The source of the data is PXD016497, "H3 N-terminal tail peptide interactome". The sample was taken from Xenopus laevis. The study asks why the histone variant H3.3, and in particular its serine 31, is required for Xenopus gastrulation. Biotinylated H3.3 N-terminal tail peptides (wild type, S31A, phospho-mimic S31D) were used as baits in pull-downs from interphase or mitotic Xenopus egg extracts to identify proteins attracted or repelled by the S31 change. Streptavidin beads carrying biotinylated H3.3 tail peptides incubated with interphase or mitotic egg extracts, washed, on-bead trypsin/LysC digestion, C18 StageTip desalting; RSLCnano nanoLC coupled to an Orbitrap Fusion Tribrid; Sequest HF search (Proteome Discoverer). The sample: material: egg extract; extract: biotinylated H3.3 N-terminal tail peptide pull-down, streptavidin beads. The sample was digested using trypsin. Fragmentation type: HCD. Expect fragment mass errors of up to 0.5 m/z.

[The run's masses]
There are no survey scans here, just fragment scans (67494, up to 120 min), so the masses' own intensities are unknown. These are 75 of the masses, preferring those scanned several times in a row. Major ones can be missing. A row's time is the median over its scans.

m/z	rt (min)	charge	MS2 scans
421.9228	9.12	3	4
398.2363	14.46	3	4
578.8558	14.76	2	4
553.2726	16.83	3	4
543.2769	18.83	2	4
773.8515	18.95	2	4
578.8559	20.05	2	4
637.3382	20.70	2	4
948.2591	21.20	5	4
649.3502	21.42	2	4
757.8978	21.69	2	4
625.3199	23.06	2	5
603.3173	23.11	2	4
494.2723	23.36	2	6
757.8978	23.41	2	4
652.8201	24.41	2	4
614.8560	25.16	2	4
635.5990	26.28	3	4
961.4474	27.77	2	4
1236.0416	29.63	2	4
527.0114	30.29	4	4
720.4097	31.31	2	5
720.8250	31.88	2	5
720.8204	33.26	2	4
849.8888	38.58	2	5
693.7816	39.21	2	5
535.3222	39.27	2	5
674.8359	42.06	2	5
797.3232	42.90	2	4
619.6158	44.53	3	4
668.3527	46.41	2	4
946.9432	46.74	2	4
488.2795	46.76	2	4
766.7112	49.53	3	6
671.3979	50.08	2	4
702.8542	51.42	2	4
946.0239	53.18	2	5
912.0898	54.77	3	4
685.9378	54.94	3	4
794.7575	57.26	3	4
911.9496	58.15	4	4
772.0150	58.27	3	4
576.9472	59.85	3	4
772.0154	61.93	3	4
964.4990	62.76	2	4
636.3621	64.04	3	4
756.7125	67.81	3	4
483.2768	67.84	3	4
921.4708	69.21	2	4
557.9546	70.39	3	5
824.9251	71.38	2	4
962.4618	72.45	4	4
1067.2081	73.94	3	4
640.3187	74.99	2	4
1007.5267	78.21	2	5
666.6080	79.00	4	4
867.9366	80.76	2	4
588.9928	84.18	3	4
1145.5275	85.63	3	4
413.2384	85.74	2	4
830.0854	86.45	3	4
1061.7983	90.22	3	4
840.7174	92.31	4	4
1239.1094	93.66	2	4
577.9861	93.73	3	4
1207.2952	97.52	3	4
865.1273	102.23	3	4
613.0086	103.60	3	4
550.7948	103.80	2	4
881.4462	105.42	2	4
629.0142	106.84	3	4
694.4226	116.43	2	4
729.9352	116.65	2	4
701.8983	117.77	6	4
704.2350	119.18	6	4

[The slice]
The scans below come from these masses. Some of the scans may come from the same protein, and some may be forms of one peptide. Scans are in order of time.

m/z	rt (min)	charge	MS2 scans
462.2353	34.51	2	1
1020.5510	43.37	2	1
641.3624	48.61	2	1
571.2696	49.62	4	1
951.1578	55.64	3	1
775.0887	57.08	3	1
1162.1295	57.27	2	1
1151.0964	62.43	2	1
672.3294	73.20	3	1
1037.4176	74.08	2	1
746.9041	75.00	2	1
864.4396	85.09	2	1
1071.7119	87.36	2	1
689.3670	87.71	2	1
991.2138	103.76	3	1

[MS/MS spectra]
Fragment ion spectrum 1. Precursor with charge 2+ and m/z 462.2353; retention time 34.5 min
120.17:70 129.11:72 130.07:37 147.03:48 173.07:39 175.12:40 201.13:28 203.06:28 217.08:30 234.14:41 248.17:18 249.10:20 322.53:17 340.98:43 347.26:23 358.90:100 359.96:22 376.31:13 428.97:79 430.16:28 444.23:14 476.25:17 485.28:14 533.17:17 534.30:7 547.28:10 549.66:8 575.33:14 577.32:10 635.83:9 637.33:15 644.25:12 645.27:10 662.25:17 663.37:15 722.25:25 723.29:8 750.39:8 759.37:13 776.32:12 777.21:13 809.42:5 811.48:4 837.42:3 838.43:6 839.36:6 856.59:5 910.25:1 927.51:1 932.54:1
Hits:
#1 FNEWLSK, probability 0.95
Protein: TBCC domain-containing protein 1 (tbccd1, Q08AV6)
Peak annotations: 147.03 is y1; 347.26 is y3; 533.17 is y4; 662.25 is y5; 776.32 is y6; 577.32 is b4; 777.21 is b6; 129.11 is y1-H2O; 217.08 is y2-NH3; 644.25 is y5-H2O; 234.14 is y2 or a2; 759.37 is b6-H2O or y6-NH3; 534.30 is y4 M+1

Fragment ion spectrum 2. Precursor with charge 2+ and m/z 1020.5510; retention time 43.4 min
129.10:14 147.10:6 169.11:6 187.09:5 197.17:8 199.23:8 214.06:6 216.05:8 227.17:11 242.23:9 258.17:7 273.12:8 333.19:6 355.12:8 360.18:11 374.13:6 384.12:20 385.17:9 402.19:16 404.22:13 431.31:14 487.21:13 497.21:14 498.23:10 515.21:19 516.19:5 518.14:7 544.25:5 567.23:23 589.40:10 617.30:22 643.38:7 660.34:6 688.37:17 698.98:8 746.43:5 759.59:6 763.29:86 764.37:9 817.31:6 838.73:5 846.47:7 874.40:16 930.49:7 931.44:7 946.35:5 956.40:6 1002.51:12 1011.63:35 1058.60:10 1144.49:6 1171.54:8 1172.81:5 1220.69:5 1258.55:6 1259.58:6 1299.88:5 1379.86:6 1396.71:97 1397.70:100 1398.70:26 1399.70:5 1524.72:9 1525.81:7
Hits:
#1 EGSQLKPQIQSVQQAIER selected as M+1, probability 0.90
Protein: NHP2-like protein 1 (snu13, Q5XH16)
Peak annotations: 930.49 is y8; 1058.60 is y9; 1171.54 is y10; 1396.71 is y12; 698.98 is y12++; 1524.72 is y13; 763.29 is y13++; 187.09 is b2; 402.19 is b4; 515.21 is b5; 643.38 is b6; 169.11 is b2-H2O; 384.12 is b4-H2O; 497.21 is b5-H2O; 374.13 is a4; 487.21 is a5; 516.19 is b5 M+1; 1397.70 is y12 M+1; 1525.81 is y13 M+1

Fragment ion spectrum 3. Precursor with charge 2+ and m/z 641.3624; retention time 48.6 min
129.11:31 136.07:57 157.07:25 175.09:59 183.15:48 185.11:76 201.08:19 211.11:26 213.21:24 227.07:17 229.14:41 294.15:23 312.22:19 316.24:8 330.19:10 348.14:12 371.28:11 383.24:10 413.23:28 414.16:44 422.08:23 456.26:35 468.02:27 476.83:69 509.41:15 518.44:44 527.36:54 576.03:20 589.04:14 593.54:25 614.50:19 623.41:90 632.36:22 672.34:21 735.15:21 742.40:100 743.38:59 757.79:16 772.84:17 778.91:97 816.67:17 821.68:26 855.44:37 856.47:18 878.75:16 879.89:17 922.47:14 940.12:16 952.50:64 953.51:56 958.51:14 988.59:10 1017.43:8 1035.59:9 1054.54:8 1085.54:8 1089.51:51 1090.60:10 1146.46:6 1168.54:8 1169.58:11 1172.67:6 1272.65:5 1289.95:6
Hits:
#1 LDTPITNAPLAR, probability 0.99
Protein: Cell division cycle protein 20 homolog (cdc20.L, A0A974HNY2)
Peak annotations: 175.09 is y1; 456.26 is y4; 527.36 is y5; 742.40 is y7; 855.44 is y8; 952.50 is y9; 476.83 is y9++; 1168.54 is y11; 229.14 is b2; 330.19 is b3; 157.07 is y1-H2O; 1035.59 is y10-H2O; 211.11 is b2-H2O; 312.22 is b3-H2O; 201.08 is a2; 632.36 is parent-H2O++; 743.38 is y7 M+1; 856.47 is y8 M+1

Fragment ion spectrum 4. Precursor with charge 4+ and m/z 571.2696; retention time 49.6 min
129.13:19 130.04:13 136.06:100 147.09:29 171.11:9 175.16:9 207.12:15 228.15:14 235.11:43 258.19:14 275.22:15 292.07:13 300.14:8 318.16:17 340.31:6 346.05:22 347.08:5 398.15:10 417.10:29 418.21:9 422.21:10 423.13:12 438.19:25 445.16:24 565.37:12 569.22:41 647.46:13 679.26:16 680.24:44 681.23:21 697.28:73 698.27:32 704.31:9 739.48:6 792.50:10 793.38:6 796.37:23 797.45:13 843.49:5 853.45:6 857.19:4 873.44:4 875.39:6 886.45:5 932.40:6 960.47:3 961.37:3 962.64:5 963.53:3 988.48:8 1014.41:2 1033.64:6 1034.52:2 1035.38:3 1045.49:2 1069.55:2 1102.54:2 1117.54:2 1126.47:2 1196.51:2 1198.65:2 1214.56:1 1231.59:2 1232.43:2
Hits:
#1 ELELM(+15.99)LCGMQEIDIADWQK selected as M+1, probability 0.45
#2 ELELMLCGM(+15.99)QEIDIADWQK selected as M+1, probability 0.40
Protein: E3 ubiquitin-protein ligase (wwp2.S, A0A1L8GER6)
Peak annotations, taking the likeliest candidate: 147.09 is y1; 275.22 is y2; 875.39 is y7; 438.19 is y7++; 988.48 is y8; 1117.54 is y9; 704.31 is b12++; 853.45 is b15++; 129.13 is y1-H2O; 258.19 is y2-NH3; 647.46 is y5 or b11++

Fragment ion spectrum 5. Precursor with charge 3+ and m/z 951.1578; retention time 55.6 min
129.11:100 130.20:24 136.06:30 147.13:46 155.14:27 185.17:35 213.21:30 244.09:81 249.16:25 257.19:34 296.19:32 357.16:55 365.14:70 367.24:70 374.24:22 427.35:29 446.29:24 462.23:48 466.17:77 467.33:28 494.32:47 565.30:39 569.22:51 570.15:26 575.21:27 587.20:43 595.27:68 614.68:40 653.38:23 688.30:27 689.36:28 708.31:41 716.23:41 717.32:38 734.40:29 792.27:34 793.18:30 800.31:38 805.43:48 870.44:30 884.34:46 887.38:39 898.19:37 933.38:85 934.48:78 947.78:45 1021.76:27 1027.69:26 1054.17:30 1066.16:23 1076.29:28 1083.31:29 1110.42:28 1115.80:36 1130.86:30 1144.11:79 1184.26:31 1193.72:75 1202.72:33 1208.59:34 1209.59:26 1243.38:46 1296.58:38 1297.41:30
Hits:
#1 GTHAVVGVATEDAPLHSVGYTTLIGSNGK, probability 0.99
Protein: Ns:zf-e326 protein (spsb1.S, Q7ZX62)
Peak annotations: 147.13 is y1; 462.23 is y5; 575.21 is y6; 688.30 is y7; 1110.42 is y11; 1296.58 is y13; 1066.16 is y21++; 1115.80 is y22++; 1144.11 is y23++; 1193.72 is y24++; 1243.38 is y25++; 296.19 is b3; 367.24 is b4; 466.17 is b5; 565.30 is b6; 569.22 is b12++; 1208.59 is b13; 653.38 is b14++; 129.11 is y1-H2O; 1021.76 is y20-H2O++; 136.06 is Imm-Y; 467.33 is b5 M+1; 1297.41 is y13 M+1

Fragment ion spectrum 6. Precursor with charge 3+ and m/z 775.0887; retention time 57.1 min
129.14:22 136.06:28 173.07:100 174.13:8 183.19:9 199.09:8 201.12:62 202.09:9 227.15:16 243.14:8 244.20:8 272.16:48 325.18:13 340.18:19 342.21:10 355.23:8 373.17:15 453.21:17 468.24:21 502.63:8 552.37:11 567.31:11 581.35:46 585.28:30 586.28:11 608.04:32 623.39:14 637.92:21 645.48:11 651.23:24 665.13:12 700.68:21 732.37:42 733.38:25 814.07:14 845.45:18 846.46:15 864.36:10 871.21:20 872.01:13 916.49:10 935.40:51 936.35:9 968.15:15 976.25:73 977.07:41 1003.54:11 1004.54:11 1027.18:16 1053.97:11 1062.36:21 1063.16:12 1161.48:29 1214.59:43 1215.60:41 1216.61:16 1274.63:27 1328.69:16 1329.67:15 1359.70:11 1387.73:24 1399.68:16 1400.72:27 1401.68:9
Hits:
#1 TVATPLNQVANPNSAIFGGAKPR, probability 0.99
Protein: Eukaryotic translation initiation factor 4H (eif4h.S, Q6PAA5)
Peak annotations: 585.28 is y6; 732.37 is y7; 845.45 is y8; 916.49 is y9; 1003.54 is y10; 1214.59 is y12; 608.04 is y12++; 1328.69 is y13; 665.13 is y13++; 1399.68 is y14; 700.68 is y14++; 814.07 is y16++; 871.21 is y17++; 581.35 is y17+++; 976.25 is y19++; 651.23 is y19+++; 1062.36 is y21++; 201.12 is b2; 373.17 is b4; 567.31 is y6-H2O; 355.23 is b4-H2O; 173.07 is a2; 272.16 is y2 or b3; 453.21 is y4-H2O or b5-NH3; 586.28 is y6 M+1; 733.38 is y7 M+1; 1215.60 is y12 M+1; 1329.67 is y13 M+1

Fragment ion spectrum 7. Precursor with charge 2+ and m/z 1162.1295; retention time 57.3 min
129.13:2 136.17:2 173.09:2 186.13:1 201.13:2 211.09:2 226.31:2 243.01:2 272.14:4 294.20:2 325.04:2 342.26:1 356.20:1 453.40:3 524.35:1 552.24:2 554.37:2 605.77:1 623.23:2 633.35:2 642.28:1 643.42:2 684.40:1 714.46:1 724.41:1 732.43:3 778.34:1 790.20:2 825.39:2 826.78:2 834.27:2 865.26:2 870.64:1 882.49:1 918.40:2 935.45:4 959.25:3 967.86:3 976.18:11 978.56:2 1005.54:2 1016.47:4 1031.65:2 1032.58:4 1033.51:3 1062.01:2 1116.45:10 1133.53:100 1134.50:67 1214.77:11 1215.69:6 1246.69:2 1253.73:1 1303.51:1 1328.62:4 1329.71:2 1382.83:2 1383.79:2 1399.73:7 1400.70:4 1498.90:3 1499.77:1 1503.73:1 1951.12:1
The same neutral mass as scan 6, at another charge and at about the same time. Recurring here: that scan's b2, y7, y12, y13, y14, y19++ and y21++.
Hits:
#1 TVATPLNQVANPNSAIFGGAKPR, probability 0.90
Protein: Eukaryotic translation initiation factor 4H (eif4h.S, Q6PAA5)
Peak annotations: 732.43 is y7; 1214.77 is y12; 1328.62 is y13; 1399.73 is y14; 1498.90 is y15; 976.18 is y19++; 1062.01 is y21++; 201.13 is b2; 825.39 is b8; 453.40 is y4-H2O; 978.56 is b10-NH3; 173.09 is a2; 1215.69 is y12 M+1; 1329.71 is y13 M+1; 1400.70 is y14 M+1; 1499.77 is y15 M+1

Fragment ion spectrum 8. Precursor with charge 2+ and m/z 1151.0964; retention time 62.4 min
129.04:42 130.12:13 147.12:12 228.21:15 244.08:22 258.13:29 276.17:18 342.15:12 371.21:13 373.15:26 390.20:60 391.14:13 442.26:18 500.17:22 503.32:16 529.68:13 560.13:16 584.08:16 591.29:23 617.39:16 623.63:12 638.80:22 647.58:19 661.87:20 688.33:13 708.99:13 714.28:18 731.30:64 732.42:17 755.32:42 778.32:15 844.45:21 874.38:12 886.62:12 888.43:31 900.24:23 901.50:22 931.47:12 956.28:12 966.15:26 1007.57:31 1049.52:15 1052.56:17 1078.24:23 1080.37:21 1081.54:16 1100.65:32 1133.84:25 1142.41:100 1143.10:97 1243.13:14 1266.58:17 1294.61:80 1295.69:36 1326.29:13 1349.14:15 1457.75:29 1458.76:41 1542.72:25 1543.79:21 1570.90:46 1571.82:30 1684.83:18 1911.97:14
Hits:
#1 (+42.01)-SIQEVRPNNTIYINNLNEK, probability 0.99
Protein: U1 small nuclear ribonucleoprotein A (snrpa, P45429)
Peak annotations: 147.12 is y1; 276.17 is y2; 390.20 is y3; 503.32 is y4; 617.39 is y5; 731.30 is y6; 844.45 is y7; 1007.57 is y8; 901.50 is y15++; 966.15 is y16++; 371.21 is b3; 500.17 is b4; 755.32 is b6; 1080.37 is b9; 591.29 is b10++; 1294.61 is b11; 1457.75 is b12; 1570.90 is b13; 1684.83 is b14; 1911.97 is b16; 129.04 is y1-H2O; 258.13 is y2-H2O; 373.15 is y3-NH3; 714.28 is y6-NH3; 1052.56 is a9; 1142.41 is parent-H2O++; 391.14 is y3 M+1; 732.42 is y6 M+1; 1081.54 is b9 M+1; 1295.69 is b11 M+1; 1571.82 is b13 M+1

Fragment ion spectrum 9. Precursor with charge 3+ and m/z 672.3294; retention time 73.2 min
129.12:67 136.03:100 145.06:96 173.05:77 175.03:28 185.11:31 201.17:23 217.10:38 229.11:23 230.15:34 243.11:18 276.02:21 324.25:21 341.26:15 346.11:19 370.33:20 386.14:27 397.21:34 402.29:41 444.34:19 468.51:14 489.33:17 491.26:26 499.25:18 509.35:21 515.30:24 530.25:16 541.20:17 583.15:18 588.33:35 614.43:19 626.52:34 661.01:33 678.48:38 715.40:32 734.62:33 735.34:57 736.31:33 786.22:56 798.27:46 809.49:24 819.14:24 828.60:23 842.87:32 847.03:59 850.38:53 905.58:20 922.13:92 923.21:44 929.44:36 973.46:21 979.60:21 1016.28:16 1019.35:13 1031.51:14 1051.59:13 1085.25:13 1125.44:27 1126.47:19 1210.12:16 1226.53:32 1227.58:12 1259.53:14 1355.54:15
Hits:
#1 TAGTICLETFKDFPQMGR, probability 0.99
Protein: SUP35 protein (SUP35, Q91855)
Peak annotations: 175.03 is y1; 491.26 is y4; 588.33 is y5; 735.34 is y6; 850.38 is y7; 1125.44 is y9; 1226.53 is y10; 1355.54 is y11; 678.48 is y11++; 734.62 is y12++; 786.22 is y13++; 842.87 is y14++; 922.13 is y16++; 173.05 is b2; 230.15 is b3; 444.34 is b5; 583.15 is b11++; 346.11 is y3-NH3; 145.06 is a2; 736.31 is y6 M+1; 1126.47 is y9 M+1; 1227.58 is y10 M+1

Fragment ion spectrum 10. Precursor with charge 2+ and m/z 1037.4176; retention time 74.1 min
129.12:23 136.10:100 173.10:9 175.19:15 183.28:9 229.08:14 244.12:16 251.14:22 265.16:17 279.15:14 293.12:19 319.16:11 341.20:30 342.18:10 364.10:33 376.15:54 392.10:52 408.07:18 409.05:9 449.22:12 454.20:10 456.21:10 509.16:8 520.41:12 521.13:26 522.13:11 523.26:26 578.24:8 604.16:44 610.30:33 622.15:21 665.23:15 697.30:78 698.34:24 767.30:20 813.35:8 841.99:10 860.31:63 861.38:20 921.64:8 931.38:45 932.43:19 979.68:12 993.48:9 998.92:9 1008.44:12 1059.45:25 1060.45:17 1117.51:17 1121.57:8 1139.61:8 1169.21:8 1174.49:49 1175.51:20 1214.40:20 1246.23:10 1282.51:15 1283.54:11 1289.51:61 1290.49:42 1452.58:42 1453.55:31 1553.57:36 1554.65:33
Hits:
#1 (+42.01)-ADYETYDDQAYSSFGGSR, probability 0.99
Protein: Eukaryotic translation initiation factor 4H (eif4h.S, Q6PAA5)
Peak annotations: 175.19 is y1; 319.16 is y3; 376.15 is y4; 523.26 is y5; 610.30 is y6; 697.30 is y7; 860.31 is y8; 931.38 is y9; 1059.45 is y10; 1174.49 is y11; 1289.51 is y12; 1452.58 is y13; 1553.57 is y14; 841.99 is y15++; 229.08 is b2; 392.10 is b3; 521.13 is b4; 622.15 is b5; 1214.40 is b10; 244.12 is y2-H2O; 604.16 is b5-H2O; 767.30 is b6-H2O; 364.10 is a3; 136.10 is Imm-Y; 522.13 is b4 M+1; 698.34 is y7 M+1; 861.38 is y8 M+1; 932.43 is y9 M+1; 1060.45 is y10 M+1; 1175.51 is y11 M+1; 1290.49 is y12 M+1; 1453.55 is y13 M+1; 1554.65 is y14 M+1

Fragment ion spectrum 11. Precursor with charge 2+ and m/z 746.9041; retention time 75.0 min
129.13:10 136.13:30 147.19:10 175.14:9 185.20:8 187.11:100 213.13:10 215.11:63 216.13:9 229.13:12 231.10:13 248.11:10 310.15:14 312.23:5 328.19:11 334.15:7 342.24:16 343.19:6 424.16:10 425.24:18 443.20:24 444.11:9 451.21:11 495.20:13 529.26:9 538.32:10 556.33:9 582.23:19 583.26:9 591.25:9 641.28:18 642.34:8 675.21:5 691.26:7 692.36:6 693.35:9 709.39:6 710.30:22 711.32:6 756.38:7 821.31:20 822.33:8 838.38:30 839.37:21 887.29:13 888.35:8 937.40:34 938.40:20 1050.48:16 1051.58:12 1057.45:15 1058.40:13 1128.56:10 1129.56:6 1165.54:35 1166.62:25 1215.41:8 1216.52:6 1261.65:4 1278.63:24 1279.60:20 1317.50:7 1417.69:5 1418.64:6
Hits:
#1 TLLDLVQQSANYK, probability 0.99
Protein: NHP2-like protein 1 (snu13, Q5XH16)
Peak annotations: 147.19 is y1; 424.16 is y3; 495.20 is y4; 582.23 is y5; 710.30 is y6; 838.38 is y7; 937.40 is y8; 1050.48 is y9; 1165.54 is y10; 1278.63 is y11; 215.11 is b2; 328.19 is b3; 443.20 is b4; 556.33 is b5; 129.13 is y1-H2O; 693.35 is y6-NH3; 821.31 is y7-NH3; 1261.65 is y11-NH3; 425.24 is b4-H2O; 538.32 is b5-H2O; 187.11 is a2; 310.15 is y2 or b3-H2O; 136.13 is Imm-Y; 444.11 is b4 M+1; 711.32 is y6 M+1; 822.33 is y7-NH3 M+1; 839.37 is y7 M+1; 938.40 is y8 M+1; 1166.62 is y10 M+1; 1279.60 is y11 M+1

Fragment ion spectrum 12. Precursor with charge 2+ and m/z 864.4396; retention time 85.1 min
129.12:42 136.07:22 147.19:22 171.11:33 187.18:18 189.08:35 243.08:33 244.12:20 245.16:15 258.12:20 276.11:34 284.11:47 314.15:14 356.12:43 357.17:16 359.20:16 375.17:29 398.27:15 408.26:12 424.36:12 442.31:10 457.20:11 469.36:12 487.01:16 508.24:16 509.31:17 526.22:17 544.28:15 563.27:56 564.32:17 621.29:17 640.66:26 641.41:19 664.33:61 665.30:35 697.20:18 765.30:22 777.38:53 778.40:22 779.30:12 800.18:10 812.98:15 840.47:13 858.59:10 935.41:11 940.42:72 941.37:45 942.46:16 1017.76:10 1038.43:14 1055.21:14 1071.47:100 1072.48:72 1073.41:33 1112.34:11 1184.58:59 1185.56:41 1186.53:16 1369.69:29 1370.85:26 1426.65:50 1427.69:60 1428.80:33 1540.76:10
Hits:
#1 STIGGQIMYLTGMVEK, probability 0.99
Protein: SUP35 protein (SUP35, Q91855)
Peak annotations: 147.19 is y1; 276.11 is y2; 375.17 is y3; 563.27 is y5; 664.33 is y6; 777.38 is y7; 940.42 is y8; 1071.47 is y9; 1184.58 is y10; 1369.69 is y12; 1426.65 is y13; 189.08 is b2; 359.20 is b4; 544.28 is b6; 129.12 is y1-H2O; 258.12 is y2-H2O; 171.11 is b2-H2O; 284.11 is b3-H2O; 398.27 is b5-H2O; 526.22 is b6-H2O; 136.07 is Imm-Y; 564.32 is y5 M+1; 665.30 is y6 M+1; 778.40 is y7 M+1; 941.37 is y8 M+1; 1072.48 is y9 M+1; 1185.56 is y10 M+1; 1370.85 is y12 M+1

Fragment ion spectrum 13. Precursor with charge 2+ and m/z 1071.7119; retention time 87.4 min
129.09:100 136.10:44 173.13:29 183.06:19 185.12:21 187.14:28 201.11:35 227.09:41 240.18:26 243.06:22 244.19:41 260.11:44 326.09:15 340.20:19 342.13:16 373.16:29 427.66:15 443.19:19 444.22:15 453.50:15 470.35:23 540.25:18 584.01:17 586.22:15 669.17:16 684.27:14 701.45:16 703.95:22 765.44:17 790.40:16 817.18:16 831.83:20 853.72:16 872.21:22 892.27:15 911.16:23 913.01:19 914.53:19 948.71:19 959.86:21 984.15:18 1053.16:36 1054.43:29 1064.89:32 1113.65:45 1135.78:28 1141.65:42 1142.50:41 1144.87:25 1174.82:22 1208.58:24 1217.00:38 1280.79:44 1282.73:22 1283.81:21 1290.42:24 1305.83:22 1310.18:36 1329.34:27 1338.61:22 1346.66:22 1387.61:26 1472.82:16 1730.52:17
Hits: unassigned

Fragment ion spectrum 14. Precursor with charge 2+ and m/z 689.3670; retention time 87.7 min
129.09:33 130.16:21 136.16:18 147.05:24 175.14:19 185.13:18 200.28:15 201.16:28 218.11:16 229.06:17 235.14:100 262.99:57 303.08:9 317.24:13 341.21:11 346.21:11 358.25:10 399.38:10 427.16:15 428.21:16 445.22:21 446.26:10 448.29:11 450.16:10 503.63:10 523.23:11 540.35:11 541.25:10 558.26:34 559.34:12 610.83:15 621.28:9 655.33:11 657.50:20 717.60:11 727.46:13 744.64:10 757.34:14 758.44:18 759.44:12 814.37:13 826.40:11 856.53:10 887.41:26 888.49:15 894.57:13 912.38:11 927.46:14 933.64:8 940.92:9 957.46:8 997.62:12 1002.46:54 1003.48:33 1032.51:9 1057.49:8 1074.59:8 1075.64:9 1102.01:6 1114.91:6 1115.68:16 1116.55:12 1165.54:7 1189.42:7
Hits:
#1 DFIDETVLQVAK, probability 0.99
Protein: Probable tRNA (uracil-O(2)-)-methyltransferase (trmt44, Q4KLT3)
Peak annotations: 147.05 is y1; 218.11 is y2; 317.24 is y3; 445.22 is y4; 558.26 is y5; 657.50 is y6; 758.44 is y7; 887.41 is y8; 1002.46 is y9; 1115.68 is y10; 262.99 is b2; 933.64 is b8; 129.09 is y1-H2O; 427.16 is y4-H2O; 428.21 is y4-NH3; 540.35 is y5-H2O; 235.14 is a2; 559.34 is y5 M+1; 888.49 is y8 M+1; 1003.48 is y9 M+1; 1116.55 is y10 M+1

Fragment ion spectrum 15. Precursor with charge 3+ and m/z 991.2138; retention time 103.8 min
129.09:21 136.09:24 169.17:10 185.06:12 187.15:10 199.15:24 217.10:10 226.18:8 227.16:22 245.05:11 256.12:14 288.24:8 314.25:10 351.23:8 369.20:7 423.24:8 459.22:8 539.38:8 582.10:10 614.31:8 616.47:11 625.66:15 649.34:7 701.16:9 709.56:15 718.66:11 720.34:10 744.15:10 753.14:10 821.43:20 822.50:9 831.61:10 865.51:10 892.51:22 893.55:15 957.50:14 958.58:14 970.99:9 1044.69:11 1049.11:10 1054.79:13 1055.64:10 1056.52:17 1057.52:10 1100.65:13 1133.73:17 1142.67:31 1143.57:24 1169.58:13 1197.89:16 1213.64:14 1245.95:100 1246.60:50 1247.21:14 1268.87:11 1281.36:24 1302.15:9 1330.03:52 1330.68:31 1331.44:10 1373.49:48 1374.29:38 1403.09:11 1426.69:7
Hits:
#1 LLSPAPQGALRIEPAESVSYATALLFTR, probability 0.90
Protein: Glycosylated lysosomal membrane protein A (glmp-a, Q6AX53)
Peak annotations: 423.24 is y3; 649.34 is y5; 720.34 is y6; 821.43 is y7; 892.51 is y8; 1142.67 is y10; 1245.95 is y23++; 1281.36 is y24++; 1330.03 is y25++; 1373.49 is y26++; 227.16 is b2; 314.25 is b3; 1426.69 is b14-NH3; 199.15 is a2; 136.09 is Imm-Y; 893.55 is y8 M+1; 1143.57 is y10 M+1

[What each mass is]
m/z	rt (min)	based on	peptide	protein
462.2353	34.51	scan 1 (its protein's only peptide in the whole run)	FNEWLSK	tbccd1 (rests on one peptide)
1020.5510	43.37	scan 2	EGSQLKPQIQSVQQAIER selected as M+1	snu13
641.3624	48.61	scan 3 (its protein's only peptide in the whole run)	LDTPITNAPLAR	cdc20.L (rests on one peptide)
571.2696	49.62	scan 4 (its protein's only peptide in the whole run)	ELELM(+15.99)LCGMQEIDIADWQK selected as M+1 (site uncertain)	wwp2.S (rests on one peptide)
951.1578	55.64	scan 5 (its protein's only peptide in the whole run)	GTHAVVGVATEDAPLHSVGYTTLIGSNGK	spsb1.S (rests on one peptide)
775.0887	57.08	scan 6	TVATPLNQVANPNSAIFGGAKPR	eif4h.S
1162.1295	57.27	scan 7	TVATPLNQVANPNSAIFGGAKPR	eif4h.S
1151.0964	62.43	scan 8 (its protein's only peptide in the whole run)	(+42.01)-SIQEVRPNNTIYINNLNEK	snrpa (rests on one peptide)
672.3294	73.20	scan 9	TAGTICLETFKDFPQMGR	SUP35
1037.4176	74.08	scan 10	(+42.01)-ADYETYDDQAYSSFGGSR	eif4h.S
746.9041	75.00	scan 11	TLLDLVQQSANYK	snu13
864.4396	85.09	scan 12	STIGGQIMYLTGMVEK	SUP35
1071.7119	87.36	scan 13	unknown	-
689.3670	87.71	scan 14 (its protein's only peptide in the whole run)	DFIDETVLQVAK	trmt44 (rests on one peptide)
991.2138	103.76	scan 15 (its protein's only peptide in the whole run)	LLSPAPQGALRIEPAESVSYATALLFTR	glmp-a (rests on one peptide)

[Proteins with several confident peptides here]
- Scans 2 and 11: 2 peptides of NHP2-like protein 1 (snu13, Q5XH16). These scans cover residues 21-33 and 108-125 of its 128 residues.
- Scans 6, 7 and 10: 2 peptides of Eukaryotic translation initiation factor 4H (eif4h.S, Q6PAA5). These scans cover residues 2-19 and 219-241 of its 250 residues.
- Scans 9 and 12: 2 peptides of SUP35 protein (SUP35, Q91855). These scans cover residues 203-218 and 574-591 of its 614 residues.